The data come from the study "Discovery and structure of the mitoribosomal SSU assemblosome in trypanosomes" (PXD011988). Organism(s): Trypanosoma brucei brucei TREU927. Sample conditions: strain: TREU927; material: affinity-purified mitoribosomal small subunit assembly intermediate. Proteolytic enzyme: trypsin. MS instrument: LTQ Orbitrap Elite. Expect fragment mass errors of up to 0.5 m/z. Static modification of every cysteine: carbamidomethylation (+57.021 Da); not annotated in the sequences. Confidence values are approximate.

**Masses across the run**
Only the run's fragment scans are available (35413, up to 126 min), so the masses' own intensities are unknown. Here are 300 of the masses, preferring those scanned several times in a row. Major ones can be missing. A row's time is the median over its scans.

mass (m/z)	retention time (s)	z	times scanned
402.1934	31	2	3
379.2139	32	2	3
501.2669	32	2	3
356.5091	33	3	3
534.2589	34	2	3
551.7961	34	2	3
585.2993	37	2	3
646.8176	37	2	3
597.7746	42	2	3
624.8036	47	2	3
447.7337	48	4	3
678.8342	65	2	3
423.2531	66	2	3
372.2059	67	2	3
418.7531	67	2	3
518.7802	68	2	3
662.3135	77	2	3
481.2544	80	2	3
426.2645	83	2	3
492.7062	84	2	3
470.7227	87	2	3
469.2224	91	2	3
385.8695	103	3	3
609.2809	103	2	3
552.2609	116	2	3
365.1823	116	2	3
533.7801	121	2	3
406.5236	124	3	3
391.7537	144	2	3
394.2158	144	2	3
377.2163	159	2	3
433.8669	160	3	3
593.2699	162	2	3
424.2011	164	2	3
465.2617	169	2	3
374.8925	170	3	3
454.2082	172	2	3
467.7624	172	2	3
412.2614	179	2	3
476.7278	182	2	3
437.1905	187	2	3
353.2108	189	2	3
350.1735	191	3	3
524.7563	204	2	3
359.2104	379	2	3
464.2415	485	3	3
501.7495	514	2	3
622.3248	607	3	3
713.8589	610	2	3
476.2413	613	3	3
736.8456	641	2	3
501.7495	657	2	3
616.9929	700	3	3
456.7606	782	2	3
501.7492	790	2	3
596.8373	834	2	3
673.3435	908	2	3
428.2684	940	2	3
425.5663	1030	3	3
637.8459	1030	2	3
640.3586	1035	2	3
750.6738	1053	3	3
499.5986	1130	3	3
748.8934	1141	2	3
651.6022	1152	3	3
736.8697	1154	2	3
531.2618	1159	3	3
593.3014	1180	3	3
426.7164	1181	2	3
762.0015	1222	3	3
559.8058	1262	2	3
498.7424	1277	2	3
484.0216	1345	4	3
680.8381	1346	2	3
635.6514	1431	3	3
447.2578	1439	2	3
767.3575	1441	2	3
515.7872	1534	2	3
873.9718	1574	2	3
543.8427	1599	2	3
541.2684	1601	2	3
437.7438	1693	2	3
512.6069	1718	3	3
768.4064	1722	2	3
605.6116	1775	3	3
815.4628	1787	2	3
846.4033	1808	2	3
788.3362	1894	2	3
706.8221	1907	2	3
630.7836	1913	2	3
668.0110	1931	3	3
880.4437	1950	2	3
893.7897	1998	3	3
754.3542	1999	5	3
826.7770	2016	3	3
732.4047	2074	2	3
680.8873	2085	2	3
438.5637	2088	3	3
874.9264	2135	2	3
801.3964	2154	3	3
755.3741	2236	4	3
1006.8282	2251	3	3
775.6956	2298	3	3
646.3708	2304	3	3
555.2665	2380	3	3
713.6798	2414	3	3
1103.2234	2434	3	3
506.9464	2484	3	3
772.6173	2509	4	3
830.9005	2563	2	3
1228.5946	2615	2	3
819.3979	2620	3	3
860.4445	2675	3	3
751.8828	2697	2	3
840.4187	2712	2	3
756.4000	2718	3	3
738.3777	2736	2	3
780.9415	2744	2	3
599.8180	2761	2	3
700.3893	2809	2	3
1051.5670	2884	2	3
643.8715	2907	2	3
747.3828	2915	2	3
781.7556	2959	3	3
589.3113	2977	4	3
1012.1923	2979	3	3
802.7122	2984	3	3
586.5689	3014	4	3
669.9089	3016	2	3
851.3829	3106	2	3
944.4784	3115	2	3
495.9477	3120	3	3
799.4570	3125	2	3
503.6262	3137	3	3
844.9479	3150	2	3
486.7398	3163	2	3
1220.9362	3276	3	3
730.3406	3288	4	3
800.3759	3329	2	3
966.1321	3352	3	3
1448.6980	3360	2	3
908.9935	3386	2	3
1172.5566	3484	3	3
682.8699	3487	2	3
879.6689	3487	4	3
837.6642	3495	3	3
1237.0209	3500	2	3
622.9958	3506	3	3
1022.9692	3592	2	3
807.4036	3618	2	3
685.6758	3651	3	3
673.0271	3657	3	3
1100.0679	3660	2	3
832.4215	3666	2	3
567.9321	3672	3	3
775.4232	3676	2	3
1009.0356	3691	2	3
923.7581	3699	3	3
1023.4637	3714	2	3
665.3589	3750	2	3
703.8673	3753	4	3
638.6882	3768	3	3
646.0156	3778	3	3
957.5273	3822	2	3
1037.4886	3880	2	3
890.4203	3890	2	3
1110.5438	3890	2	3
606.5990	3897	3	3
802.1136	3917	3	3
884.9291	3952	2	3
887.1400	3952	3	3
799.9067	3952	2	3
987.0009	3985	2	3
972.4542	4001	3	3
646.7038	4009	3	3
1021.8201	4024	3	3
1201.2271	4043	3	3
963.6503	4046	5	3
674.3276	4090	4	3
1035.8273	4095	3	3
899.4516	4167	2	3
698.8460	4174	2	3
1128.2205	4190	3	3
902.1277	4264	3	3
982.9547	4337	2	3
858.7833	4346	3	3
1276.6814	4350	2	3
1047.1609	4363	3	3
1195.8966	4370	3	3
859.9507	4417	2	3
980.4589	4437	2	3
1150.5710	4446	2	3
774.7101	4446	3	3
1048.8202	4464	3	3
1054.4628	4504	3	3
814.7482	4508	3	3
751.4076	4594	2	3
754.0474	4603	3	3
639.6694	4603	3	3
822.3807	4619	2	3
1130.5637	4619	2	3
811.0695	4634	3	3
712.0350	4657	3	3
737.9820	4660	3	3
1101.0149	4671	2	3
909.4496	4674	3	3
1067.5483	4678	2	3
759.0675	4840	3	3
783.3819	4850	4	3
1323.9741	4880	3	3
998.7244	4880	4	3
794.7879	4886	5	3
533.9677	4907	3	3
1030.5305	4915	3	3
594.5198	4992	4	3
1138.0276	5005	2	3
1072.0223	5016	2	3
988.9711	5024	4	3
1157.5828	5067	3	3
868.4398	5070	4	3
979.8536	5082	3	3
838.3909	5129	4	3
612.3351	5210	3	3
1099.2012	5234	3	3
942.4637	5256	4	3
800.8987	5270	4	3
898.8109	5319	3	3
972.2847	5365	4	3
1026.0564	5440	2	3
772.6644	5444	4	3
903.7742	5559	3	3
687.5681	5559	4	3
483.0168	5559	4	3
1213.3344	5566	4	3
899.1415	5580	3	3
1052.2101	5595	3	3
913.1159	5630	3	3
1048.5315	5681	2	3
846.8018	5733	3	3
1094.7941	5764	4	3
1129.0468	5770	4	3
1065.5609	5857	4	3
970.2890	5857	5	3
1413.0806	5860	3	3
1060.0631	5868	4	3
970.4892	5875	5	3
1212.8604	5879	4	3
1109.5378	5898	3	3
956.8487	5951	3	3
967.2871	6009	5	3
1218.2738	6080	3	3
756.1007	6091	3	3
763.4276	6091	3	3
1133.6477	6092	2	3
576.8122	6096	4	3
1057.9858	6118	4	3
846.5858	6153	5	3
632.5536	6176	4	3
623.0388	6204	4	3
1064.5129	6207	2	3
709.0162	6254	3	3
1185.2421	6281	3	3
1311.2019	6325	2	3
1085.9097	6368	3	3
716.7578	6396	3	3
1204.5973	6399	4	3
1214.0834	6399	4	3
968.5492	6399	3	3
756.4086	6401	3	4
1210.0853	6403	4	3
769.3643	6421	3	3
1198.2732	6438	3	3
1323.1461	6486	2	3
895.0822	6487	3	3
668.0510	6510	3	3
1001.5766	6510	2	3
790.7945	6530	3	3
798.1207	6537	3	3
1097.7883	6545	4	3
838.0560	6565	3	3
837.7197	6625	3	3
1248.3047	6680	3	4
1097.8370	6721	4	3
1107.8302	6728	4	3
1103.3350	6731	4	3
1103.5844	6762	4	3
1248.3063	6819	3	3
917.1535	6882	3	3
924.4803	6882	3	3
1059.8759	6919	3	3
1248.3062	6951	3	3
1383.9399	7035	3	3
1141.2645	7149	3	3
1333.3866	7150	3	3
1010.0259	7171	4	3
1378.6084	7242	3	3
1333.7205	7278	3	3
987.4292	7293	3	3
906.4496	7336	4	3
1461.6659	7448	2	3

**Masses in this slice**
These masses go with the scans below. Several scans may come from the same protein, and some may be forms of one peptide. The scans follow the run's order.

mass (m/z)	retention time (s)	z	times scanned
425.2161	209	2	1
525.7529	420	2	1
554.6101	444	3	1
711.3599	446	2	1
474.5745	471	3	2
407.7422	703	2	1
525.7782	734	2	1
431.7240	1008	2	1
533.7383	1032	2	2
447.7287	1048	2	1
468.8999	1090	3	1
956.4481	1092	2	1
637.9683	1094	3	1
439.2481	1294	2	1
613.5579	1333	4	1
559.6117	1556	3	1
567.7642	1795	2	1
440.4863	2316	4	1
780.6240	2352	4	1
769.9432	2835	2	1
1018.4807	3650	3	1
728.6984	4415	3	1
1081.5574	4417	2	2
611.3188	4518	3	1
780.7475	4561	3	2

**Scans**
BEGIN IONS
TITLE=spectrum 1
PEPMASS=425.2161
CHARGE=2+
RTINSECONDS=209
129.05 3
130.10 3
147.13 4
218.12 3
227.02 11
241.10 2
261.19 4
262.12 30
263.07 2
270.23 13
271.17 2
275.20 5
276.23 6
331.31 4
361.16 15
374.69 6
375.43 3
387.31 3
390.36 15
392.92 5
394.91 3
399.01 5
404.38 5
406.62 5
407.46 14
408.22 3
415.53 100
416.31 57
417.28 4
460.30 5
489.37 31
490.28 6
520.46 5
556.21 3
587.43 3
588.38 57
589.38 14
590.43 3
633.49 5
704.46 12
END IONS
Interpretation: TCVVNTR - 85%
Fragment matches:
y2	276.23
y3	390.36
y4	489.37
y5	588.38
b2	262.12
b3	361.16
b4	460.30
y4 iso1	490.28
y5 iso1	589.38

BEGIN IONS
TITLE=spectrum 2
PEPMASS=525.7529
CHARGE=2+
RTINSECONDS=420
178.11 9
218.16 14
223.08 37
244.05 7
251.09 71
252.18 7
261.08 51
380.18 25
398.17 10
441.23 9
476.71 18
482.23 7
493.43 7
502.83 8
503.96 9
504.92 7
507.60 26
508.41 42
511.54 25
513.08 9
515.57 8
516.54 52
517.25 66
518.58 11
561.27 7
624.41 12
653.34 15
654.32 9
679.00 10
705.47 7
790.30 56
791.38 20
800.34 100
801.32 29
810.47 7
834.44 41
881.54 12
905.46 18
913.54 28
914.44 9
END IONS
Interpretation: HLFYNDNK - 99%
Fragment matches:
y2	261.08
y5	653.34
y6	800.34
y7	913.54
b2	251.09
b3	398.17
b4	561.27
b6	790.30
y2-NH3	244.05
b3-H2O	380.18
a2	223.08
parent-H2O 2+	516.54
b6 iso1	791.38
y6 iso1	801.32
y7 iso1	914.44

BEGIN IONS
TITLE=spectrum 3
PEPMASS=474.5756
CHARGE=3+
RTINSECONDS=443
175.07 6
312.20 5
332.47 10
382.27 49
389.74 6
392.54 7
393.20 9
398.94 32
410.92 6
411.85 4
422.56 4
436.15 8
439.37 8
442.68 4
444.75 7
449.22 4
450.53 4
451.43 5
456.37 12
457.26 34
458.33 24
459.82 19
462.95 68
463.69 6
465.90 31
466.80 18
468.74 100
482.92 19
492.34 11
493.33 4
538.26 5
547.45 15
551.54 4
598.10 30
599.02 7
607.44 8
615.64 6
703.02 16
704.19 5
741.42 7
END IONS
Interpretation: QVTESVDLTHHR - 99%
Fragment matches:
y1	175.07
y3	449.22
y5 2+	332.47
y6 2+	389.74
y7 2+	439.37
y8 2+	482.92
y9 2+	547.45
y10 2+	598.10
y10 3+	398.94
b7-H2O	741.42
parent-H2O 3+	468.74

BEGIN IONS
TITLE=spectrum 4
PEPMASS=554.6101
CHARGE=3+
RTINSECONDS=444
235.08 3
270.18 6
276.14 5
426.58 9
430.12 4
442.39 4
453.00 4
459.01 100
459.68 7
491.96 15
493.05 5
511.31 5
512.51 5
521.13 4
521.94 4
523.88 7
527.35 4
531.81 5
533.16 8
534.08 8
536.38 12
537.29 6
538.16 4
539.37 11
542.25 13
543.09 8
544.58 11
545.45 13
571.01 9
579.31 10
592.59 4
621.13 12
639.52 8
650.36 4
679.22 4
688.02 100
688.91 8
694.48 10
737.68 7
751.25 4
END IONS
Interpretation: TSVPHVQCSSHAVPR - 99%
Fragment matches:
y4	442.39
y5	579.31
y10 2+	571.01
y11 2+	639.52
y11 3+	426.58
y12 2+	688.02
y12 3+	459.01
y13 3+	491.96
b6	621.13
b10 2+	542.25
b3-H2O	270.18
b10-H2O 2+	533.16

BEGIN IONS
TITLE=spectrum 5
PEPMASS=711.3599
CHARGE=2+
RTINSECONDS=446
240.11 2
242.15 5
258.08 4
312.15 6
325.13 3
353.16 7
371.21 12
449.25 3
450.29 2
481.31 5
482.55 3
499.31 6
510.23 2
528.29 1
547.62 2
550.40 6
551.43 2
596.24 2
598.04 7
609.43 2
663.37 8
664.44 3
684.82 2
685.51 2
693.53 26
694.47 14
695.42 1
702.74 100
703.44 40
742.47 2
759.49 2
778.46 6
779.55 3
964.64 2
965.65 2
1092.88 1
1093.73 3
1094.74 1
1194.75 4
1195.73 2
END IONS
Interpretation: QVTESVDLTHHR - 99%
Fragment matches:
y3	449.25
y4	550.40
y5	663.37
y6	778.46
y8	964.64
y10	1194.75
y10 2+	598.04
b7	759.49
parent-H2O 2+	702.74
y4 iso1	551.43
y5 iso1	664.44
y6 iso1	779.55
y8 iso1	965.65
y10 iso1	1195.73

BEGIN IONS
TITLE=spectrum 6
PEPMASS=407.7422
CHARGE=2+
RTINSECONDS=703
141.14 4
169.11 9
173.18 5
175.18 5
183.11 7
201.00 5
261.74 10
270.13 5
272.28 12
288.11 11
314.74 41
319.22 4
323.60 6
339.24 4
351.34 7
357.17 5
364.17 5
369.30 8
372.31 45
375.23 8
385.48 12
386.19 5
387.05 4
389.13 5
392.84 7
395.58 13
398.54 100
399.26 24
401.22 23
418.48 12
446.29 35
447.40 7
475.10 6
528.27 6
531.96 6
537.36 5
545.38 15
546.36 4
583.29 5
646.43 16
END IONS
Interpretation: APTVASLR - 99%
Fragment matches:
y1	175.18
y2	288.11
y3	375.23
y4	446.29
y5	545.38
y6	646.43
y7 2+	372.31
b2	169.11
b3	270.13
b4	369.30
y3-H2O	357.17
y5-NH3	528.27
y6-H2O 2+	314.74
b4-H2O	351.34
a2	141.14
parent-H2O 2+	398.54
y4 iso1	447.40
y5 iso1	546.36

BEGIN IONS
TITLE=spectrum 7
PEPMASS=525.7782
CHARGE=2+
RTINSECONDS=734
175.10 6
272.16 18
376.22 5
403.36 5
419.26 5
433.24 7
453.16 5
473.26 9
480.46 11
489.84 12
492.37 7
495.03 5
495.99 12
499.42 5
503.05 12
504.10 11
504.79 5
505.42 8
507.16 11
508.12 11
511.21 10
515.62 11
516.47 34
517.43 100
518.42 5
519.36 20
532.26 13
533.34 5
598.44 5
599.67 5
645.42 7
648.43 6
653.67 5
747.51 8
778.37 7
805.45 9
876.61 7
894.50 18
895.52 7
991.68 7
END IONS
Interpretation: RFVELCAR - 99%
Fragment matches:
y1	175.10
y4	519.36
y5	648.43
y6	747.51
y7	894.50
b3	403.36
b4	532.26
b5	645.42
b6	805.45
parent-H2O 2+	516.47
b4 iso1	533.34
y7 iso1	895.52

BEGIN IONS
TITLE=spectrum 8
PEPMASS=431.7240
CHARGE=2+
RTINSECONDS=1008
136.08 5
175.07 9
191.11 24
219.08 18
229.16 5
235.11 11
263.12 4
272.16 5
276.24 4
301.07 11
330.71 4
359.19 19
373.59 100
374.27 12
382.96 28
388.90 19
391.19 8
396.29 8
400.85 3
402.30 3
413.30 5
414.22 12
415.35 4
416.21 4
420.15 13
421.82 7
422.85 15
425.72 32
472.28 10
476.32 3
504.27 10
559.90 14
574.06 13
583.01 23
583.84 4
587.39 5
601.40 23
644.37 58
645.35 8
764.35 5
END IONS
Interpretation: AFGDISPR - 99%
Fragment matches:
y1	175.07
y2	272.16
y3	359.19
y4	472.28
y5	587.39
y6	644.37
y7 2+	396.29
b2	219.08
b3	276.24
b4	391.19
b5	504.27
a2	191.11
a5	476.32
parent-H2O 2+	422.85
y6 iso1	645.35

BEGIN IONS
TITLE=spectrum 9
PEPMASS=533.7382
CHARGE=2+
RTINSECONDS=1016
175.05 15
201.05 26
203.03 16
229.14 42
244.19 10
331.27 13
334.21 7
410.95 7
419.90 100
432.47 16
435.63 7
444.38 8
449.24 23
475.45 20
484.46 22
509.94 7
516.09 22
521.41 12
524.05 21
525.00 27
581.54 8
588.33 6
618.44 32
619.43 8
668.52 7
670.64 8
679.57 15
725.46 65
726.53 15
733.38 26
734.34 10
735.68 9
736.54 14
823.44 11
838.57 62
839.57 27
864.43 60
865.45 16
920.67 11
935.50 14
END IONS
Interpretation: MAMDPNYPK - 99%
Fragment matches:
y2	244.19
y4	521.41
y5	618.44
y6	733.38
y7	864.43
y8	935.50
b2	203.03
b3	334.21
b4	449.24
b7	823.44
a2	175.05
parent-H2O 2+	525.00
y5 iso1	619.43
y6 iso1	734.34
y7 iso1	865.45

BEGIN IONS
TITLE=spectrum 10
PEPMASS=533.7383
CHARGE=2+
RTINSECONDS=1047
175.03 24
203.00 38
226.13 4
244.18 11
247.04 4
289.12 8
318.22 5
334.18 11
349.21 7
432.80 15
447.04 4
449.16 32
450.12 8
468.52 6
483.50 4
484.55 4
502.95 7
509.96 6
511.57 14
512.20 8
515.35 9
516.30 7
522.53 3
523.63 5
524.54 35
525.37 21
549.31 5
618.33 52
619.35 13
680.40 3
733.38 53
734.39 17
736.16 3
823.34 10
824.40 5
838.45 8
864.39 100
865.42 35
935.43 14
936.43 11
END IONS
The same precursor as scan 9. Shared peaks include that scan's b3, b4, b7, y2, y5, y6, y7 and y8.
Interpretation: MAMDPNYPK - 99%
Fragment matches:
y2	244.18
y5	618.33
y6	733.38
y7	864.39
y7 2+	432.80
y8	935.43
b2	203.00
b3	334.18
b4	449.16
b7	823.34
y2-H2O	226.13
a2	175.03
parent-H2O 2+	524.54
b4 iso1	450.12
y5 iso1	619.35
y6 iso1	734.39
b7 iso1	824.40
y7 iso1	865.42

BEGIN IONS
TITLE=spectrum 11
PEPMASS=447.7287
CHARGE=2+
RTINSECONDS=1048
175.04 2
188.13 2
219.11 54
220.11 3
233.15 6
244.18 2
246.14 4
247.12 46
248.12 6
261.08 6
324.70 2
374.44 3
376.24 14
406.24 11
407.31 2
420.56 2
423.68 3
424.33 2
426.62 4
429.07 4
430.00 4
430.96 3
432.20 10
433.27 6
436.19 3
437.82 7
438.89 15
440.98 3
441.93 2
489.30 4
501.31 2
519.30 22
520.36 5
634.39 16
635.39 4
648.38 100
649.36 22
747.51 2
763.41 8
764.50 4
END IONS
Against scan 7, this peptide measures about 156.10 Da lighter. Recurring here: scan 7's y1, y4, y5 and y6. Moved by the same mass: scan 7's b3 to 247.12 (b2 here), b4 to 376.24 (b3 here), b5 to 489.30 (b4 here), b6 to 649.36 (b5 here).
Interpretation: FVELCAR - 99%
Fragment matches:
y1	175.04
y2	246.14
y3	406.24
y4	519.30
y5	648.38
y6	747.51
b2	247.12
b3	376.24
b4	489.30
b5	649.36
y4-H2O	501.31
a2	219.11
parent-H2O 2+	438.89
y3 iso1	407.31
y4 iso1	520.36

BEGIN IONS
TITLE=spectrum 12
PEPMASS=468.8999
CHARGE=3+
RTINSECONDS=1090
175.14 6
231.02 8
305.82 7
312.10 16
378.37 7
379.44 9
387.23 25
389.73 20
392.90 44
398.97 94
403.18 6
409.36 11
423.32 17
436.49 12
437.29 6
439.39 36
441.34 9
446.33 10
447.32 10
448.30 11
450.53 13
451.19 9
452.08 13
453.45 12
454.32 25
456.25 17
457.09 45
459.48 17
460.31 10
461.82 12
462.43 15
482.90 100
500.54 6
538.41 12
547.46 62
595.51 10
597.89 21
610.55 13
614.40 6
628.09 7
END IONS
Relative to scan 3, this peptide measures about 17.03 Da lighter. The peaks in common include that scan's y1, y6 2+, y7 2+, y8 2+, y10 2+ and y10 3+.
Interpretation: [-17.0265]-QVTESVDLTHHR - 99%
Fragment matches:
y1	175.14
y6 2+	389.73
y7 2+	439.39
y8 2+	482.90
y10 2+	597.89
y10 3+	398.97
b4	441.34
y2 or b3	312.10
b10-H2O 2+ or y9-H2O 2+	538.41
y9 2+ or b10 2+	547.46

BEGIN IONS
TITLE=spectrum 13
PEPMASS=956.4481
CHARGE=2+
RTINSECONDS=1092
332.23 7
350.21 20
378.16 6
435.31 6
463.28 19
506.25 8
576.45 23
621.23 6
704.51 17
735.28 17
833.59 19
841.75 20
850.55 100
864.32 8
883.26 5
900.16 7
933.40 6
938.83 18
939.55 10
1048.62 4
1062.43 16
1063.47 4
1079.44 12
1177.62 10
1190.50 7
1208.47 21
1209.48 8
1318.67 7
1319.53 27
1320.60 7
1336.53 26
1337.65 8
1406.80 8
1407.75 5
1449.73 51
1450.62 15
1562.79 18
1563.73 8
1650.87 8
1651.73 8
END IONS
Interpretation: LVHLLQEQSENDEDDK - 99%
Fragment matches:
y4	506.25
y5	621.23
y6	735.28
y7	864.32
y9	1079.44
y10	1208.47
y11	1336.53
y12	1449.73
y13	1562.79
y14 2+	850.55
y15 2+	900.16
b3	350.21
b4	463.28
b5	576.45
b6	704.51
b7	833.59
b9	1048.62
b10	1177.62
b12	1406.80
b14	1650.87
y8-H2O	933.40
y9-NH3	1062.43
y10-H2O	1190.50
y11-H2O	1318.67
y11-NH3	1319.53
b3-H2O	332.23
a4	435.31
y9-NH3 iso1	1063.47
y10 iso1	1209.48
y11-NH3 iso1	1320.60
y11 iso1	1337.65
b12 iso1	1407.75
y12 iso1	1450.62
y13 iso1	1563.73
b14 iso1	1651.73

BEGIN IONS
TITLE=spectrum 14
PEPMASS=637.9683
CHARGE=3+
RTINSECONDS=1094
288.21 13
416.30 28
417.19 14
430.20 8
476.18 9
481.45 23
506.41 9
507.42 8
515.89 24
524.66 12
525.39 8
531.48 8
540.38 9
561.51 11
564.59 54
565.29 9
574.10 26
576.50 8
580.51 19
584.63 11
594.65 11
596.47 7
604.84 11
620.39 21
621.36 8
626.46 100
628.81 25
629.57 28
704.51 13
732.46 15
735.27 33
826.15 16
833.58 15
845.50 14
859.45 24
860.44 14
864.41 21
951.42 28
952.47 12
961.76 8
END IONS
Same neutral mass as scan 13, at another charge and at about the same time. Shared peaks include scan 13's b5, b6, b7, y4, y6 and y7.
Interpretation: LVHLLQEQSENDEDDK - 99%
Fragment matches:
y4	506.41
y6	735.27
y7	864.41
y8	951.42
y8 2+	476.18
y9 2+	540.38
y10 2+	604.84
b5	576.50
b6	704.51
b7	833.58
b8	961.76
b8 2+	481.45
b14 2+	826.15
y9-H2O 2+	531.48
b9-H2O 2+	515.89
b10-H2O 2+	580.51
y8 iso1	952.47

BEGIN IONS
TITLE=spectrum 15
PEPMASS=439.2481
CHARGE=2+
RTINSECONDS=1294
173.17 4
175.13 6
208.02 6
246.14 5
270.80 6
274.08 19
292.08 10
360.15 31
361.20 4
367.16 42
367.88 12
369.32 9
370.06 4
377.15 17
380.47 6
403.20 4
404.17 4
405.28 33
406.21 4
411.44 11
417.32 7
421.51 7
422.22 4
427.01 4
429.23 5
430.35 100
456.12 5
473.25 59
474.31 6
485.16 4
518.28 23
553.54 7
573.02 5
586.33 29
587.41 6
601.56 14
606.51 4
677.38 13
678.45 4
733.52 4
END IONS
Interpretation: GSFILNAR - 99%
Fragment matches:
y1	175.13
y2	246.14
y3	360.15
y4	473.25
y5	586.33
y6	733.52
y6 2+	367.16
b3	292.08
b4	405.28
b5	518.28
b3-H2O	274.08
a4	377.15
parent-H2O 2+	430.35
y3 iso1	361.20
b4 iso1	406.21
y4 iso1	474.31
y5 iso1	587.41

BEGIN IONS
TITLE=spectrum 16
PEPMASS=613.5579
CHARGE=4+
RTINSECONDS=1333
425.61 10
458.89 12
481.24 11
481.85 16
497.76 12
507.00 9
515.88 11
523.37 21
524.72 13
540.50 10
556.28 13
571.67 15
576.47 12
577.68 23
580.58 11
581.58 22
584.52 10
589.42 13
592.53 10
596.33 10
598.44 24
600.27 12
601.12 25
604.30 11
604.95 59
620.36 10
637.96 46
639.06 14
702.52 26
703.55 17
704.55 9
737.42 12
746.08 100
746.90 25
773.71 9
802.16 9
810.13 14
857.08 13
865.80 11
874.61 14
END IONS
Compared with scan 14, this peptide measures about 539.32 Da heavier. Shared peaks include scan 14's b5. Shifted by that mass, divided by the ion's charge: scan 14's y8 2+ to 746.08 (y13 2+ here), y9 2+ to 810.13 (y14 2+ here).
Interpretation: LVHLLQEQSENDEDDKAQAIR - 99%
Fragment matches:
y11 2+	637.96
y12 2+	702.52
y13 2+	746.08
y14 2+	810.13
b5	576.47
b10 2+	589.42
y15 2+ or b15-H2O 2+	874.61

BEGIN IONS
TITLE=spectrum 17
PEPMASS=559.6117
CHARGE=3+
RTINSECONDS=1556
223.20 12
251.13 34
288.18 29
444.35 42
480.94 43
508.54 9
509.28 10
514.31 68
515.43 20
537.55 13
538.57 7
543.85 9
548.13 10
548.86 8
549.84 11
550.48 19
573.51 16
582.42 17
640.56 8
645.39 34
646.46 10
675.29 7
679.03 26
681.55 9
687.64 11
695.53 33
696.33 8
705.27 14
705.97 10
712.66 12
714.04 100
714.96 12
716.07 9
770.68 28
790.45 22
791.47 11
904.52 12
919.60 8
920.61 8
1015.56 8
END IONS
Interpretation: HLFYNDNKMPELR - 99%
Fragment matches:
y2	288.18
y4	514.31
y5	645.39
y7 2+	444.35
y10 2+	640.56
y11 2+	714.04
y12 2+	770.68
b2	251.13
b5	675.29
b6	790.45
b7	904.52
b9 2+	582.42
b11 2+	695.53
y9-H2O 2+	549.84
b8-NH3	1015.56
b9-H2O 2+	573.51
a2	223.20
y4 iso1	515.43
y5 iso1	646.46
b6 iso1	791.47

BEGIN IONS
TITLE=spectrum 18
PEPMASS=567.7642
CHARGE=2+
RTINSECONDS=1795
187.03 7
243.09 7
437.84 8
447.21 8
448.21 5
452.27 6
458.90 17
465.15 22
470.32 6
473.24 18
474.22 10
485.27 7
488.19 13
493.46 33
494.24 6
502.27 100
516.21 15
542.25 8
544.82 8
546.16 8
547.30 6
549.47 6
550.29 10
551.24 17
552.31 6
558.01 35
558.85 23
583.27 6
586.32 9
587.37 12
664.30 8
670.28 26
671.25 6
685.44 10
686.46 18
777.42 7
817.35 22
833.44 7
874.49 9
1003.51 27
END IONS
Interpretation: FHQEQFGEL - 95%
Fragment matches:
y4	465.15
b4	542.25
b5	670.28
b6	817.35
b7	874.49
b7 2+	437.84
b8	1003.51
b8 2+	502.27
y2-H2O	243.09
y4-H2O	447.21
y7-NH3	833.44
y8-H2O 2+	485.27
b5 iso1	671.25

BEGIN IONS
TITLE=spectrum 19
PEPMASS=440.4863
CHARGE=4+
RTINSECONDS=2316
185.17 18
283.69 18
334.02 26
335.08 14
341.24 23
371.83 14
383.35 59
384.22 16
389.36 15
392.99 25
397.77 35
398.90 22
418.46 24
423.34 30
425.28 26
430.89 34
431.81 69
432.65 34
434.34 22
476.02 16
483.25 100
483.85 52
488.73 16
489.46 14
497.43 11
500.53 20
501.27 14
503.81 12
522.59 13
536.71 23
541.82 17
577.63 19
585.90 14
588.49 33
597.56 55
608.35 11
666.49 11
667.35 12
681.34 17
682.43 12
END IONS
Interpretation: NHNAEDLSLVLQHIR - 99%
Fragment matches:
y3	425.28
y5	666.49
y6 2+	383.35
y8 2+	483.25
y10 2+	597.56
b5 2+	283.69
b6	681.34
b6 2+	341.24
b7 2+	397.77

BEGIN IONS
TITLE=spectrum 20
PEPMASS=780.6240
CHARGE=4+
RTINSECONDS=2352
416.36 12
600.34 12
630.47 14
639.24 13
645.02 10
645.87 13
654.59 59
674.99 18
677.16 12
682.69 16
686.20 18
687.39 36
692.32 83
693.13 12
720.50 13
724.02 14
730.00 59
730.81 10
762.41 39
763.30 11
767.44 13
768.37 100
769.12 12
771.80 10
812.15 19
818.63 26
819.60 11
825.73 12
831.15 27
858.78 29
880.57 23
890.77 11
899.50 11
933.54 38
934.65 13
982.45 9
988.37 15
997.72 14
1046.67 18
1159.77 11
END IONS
Interpretation: GTDHASLAASSECVHHHYLIDMGTLLQR - 90%
Fragment matches:
y3	416.36
y5	630.47
y6	687.39
y7	818.63
y8	933.54
y9	1046.67
y10	1159.77
b15 2+	762.41
b17 2+	899.50
b17 3+	600.34
b18 3+	654.59
b19 3+	692.32
b20 3+	730.00
b21 3+	768.37
b16 2+ or b23 3+	831.15
y7 iso1	819.60
y8 iso1	934.65

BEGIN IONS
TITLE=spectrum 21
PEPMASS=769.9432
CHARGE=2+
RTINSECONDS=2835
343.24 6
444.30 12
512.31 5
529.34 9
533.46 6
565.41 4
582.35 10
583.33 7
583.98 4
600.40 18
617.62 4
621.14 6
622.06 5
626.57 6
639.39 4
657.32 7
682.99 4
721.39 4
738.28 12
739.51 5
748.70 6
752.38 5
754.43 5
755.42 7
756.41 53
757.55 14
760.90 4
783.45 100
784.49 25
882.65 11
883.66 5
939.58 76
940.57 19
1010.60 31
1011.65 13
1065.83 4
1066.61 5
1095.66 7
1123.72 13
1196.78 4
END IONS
Interpretation: SSLQLAGVPLETPVK - 99%
Fragment matches:
y3	343.24
y4	444.30
y7	783.45
y8	882.65
y9	939.58
y10	1010.60
y11	1123.72
y12 2+	626.57
y13 2+	682.99
b5	529.34
b6	600.40
b7	657.32
b8	756.41
b11	1095.66
b12	1196.78
b5-NH3	512.31
b6-H2O	582.35
b7-H2O	639.39
b8 iso1	757.55
y7 iso1	784.49
y8 iso1	883.66
y9 iso1	940.57
y10 iso1	1011.65

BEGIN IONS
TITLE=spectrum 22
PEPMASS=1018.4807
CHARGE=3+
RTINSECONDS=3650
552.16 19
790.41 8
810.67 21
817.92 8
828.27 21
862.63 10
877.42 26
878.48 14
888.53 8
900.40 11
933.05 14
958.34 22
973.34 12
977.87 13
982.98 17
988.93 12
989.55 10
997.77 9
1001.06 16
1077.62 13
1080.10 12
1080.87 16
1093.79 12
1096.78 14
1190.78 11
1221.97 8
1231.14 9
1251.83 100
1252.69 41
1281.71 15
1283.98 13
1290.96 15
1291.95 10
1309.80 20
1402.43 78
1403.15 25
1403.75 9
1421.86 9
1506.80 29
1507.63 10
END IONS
Interpretation: HLWDPNVYNPYPHVMLSISPMEEER - 90%
Fragment matches:
y6	790.41
y7	877.42
y9	1077.62
y10	1190.78
y14 2+	828.27
y16 2+	958.34
y18 2+	1096.78
y21 2+	1251.83
y23 2+	1402.43
b4	552.16
b7	862.63
b16 2+	988.93
b18-H2O 2+	1080.10
y7 iso1	878.48

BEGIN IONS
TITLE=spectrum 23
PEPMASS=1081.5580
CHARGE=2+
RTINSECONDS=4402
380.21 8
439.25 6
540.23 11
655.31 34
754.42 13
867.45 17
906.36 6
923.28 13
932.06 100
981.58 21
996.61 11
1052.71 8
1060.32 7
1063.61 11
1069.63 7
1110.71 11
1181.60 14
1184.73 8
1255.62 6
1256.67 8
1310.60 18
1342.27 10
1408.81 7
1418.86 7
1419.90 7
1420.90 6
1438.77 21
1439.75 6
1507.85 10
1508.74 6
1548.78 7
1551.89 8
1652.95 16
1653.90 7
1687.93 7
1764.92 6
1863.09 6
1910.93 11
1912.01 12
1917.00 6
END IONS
Interpretation: EAVPITLQEANELVDTYTR - 90%
Fragment matches:
y3	439.25
y4	540.23
y5	655.31
y6	754.42
y7	867.45
y8	996.61
y9	1110.71
y10	1181.60
y11	1310.60
y12	1438.77
y13	1551.89
y14	1652.95
y16	1863.09
y16 2+	932.06
b9	981.58
b10	1052.71
b13	1408.81
b14	1507.85
y16-H2O 2+	923.28
b4-NH3	380.21
y12 iso1	1439.75
b14 iso1	1508.74
y14 iso1	1653.90

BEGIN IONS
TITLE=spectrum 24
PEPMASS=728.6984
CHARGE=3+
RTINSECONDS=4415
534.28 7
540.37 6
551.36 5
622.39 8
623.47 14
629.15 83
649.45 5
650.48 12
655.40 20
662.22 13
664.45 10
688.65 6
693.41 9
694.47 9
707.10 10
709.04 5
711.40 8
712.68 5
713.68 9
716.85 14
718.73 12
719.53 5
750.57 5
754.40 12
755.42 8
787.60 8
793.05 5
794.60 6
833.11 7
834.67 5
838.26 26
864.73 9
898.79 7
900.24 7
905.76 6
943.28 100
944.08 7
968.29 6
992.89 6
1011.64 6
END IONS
Interpretation: EAVPITLQEANELVDTYTR with a sodium ion in place of a proton (+21.982 Da); the site is not settled - 40%
Fragment matches:
y4	540.37
y5	655.40
y6	754.40
y13 2+	787.60
y14 2+	838.26
y16 2+	943.28
b12-H2O 2+	650.48
b13-H2O 2+	707.10

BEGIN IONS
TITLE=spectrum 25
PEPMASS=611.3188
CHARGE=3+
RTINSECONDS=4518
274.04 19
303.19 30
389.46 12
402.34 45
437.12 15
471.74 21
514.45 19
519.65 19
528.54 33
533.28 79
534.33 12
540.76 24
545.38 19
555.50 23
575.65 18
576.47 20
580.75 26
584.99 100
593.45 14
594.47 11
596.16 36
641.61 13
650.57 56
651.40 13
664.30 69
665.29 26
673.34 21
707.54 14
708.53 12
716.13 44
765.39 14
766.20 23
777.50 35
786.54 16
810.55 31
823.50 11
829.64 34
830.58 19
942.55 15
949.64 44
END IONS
Interpretation: DKDNVEQLLLMMVQR - 99%
Fragment matches:
y2	303.19
y3	402.34
y4	533.28
y5	664.30
y6	777.50
y6 2+	389.46
b8	942.55
b8 2+	471.74
b9 2+	528.54
b10 2+	584.99
b11 2+	650.57
b12 2+	716.13
b13 2+	765.39
b14 2+	829.64
b11-H2O 2+	641.61
a6	673.34
y4 iso1	534.33
y5 iso1	665.29

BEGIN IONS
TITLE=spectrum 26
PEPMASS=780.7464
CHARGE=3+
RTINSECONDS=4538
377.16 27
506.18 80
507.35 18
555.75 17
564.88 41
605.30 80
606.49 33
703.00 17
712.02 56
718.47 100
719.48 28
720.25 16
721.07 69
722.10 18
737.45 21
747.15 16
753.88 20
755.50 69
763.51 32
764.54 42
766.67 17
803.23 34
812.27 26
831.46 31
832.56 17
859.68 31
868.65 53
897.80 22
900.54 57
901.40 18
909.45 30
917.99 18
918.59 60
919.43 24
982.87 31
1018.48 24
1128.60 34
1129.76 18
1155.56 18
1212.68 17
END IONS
Interpretation: LEDRGELSPASGPLSLLVEAMR - 99%
Fragment matches:
y3	377.16
y4	506.18
y5	605.30
y6	718.47
y7	831.46
y8	918.59
y10	1128.60
y10 2+	564.88
y14 2+	721.07
y15 2+	764.54
b8	900.54
b11	1155.56
b12	1212.68
b14 2+	712.02
b15 2+	755.50
b17 2+	868.65
b18 2+	917.99
b19 2+	982.87
b20 2+	1018.48
b14-H2O 2+	703.00
b17-H2O 2+	859.68
b18-NH3 2+ or b18-H2O 2+	909.45
y4 iso1	507.35
y5 iso1	606.49
y6 iso1	719.48
y7 iso1	832.56
b8 iso1	901.40
y8 iso1	919.43
y10 iso1	1129.76

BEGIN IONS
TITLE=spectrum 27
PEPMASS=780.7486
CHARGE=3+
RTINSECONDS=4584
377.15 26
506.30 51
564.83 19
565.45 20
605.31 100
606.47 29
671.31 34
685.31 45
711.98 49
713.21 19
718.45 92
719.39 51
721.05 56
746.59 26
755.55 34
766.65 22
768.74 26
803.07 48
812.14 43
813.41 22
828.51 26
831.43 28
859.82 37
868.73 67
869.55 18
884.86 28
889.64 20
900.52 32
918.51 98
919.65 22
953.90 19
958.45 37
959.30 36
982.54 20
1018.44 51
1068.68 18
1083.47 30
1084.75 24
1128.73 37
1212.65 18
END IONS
Same precursor as scan 26. Shared peaks include scan 26's y4, y5, y6, y7, y8, y10, y10 2+ and y14 2+.
Interpretation: LEDRGELSPASGPLSLLVEAMR - 99%
Fragment matches:
y3	377.15
y4	506.30
y5	605.31
y6	718.45
y7	831.43
y8	918.51
y10	1128.73
y10 2+	564.83
y14 2+	721.05
b7	813.41
b8	900.52
b10	1068.68
b12	1212.65
b14 2+	711.98
b15 2+	755.55
b16 2+	812.14
b17 2+	868.73
b19 2+	982.54
b20 2+	1018.44
b21 2+	1083.47
b15-H2O 2+	746.59
b16-H2O 2+	803.07
y5 iso1	606.47
y6 iso1	719.39
y8 iso1	919.65

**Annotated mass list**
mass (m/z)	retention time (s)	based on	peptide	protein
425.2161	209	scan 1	TCVVNTR	Tb06.4M18.830
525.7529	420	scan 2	HLFYNDNK	Tb06.4M18.830
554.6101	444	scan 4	TSVPHVQCSSHAVPR	Tb06.4M18.830
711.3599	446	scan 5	QVTESVDLTHHR	Tb06.4M18.830
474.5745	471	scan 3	QVTESVDLTHHR	Tb06.4M18.830
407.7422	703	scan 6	APTVASLR	Tb06.4M18.830
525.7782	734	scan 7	RFVELCAR	Tb06.4M18.830
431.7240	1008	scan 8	AFGDISPR	Methyltransferase (Q384U7)
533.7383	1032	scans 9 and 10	MAMDPNYPK	Methyltransferase (Q384U7)
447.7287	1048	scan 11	FVELCAR	Tb06.4M18.830
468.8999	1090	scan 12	[-17.0265]-QVTESVDLTHHR	Tb06.4M18.830
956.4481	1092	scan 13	LVHLLQEQSENDEDDK	Methyltransferase (Q384U7)
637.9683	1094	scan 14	LVHLLQEQSENDEDDK	Methyltransferase (Q384U7)
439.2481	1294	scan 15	GSFILNAR	Tb06.4M18.830
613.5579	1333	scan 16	LVHLLQEQSENDEDDKAQAIR	Methyltransferase (Q384U7)
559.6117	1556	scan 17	HLFYNDNKMPELR	Tb06.4M18.830
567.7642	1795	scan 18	FHQEQFGEL	Tb06.4M18.830
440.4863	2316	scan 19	NHNAEDLSLVLQHIR	Tb06.4M18.830
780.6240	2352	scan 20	GTDHASLAASSECVHHHYLIDMGTLLQR	Tb06.4M18.830
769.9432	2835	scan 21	SSLQLAGVPLETPVK	Tb06.4M18.830
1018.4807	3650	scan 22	HLWDPNVYNPYPHVMLSISPMEEER	Tb06.4M18.830
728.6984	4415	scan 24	EAVPITLQEANELVDTYTR and a sodium ion in place of a proton (+21.982 Da), position not fixed by the fragments (only a guess)	Tb06.4M18.830, if the peptide is right
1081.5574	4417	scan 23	EAVPITLQEANELVDTYTR	Tb06.4M18.830
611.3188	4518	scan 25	DKDNVEQLLLMMVQR	Tb06.4M18.830
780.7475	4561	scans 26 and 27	LEDRGELSPASGPLSLLVEAMR	Tb06.4M18.830

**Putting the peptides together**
- Scans 1, 2, 3, 4, 5, 6, 7, 11, 12, 15, 17, 18, 19, 20, 21, 22, 23, 25, 26 and 27: 17 peptides of Uncharacterized protein (Tb06.4M18.830, Q584R8). These scans cover residues 10-17, 59-92, 116-130, 259-302, 371-398, 450-461, 472-479, 524-536, 557-564, 567-606 and 713-721 of its 721 residues. Scan 24 may belong here too.
- Scans 8, 9, 10, 13, 14 and 16: 4 peptides of Methyltransferase (Tb11.02.5100, Q384U7). These scans cover residues 478-507 and 534-541 of its 553 residues.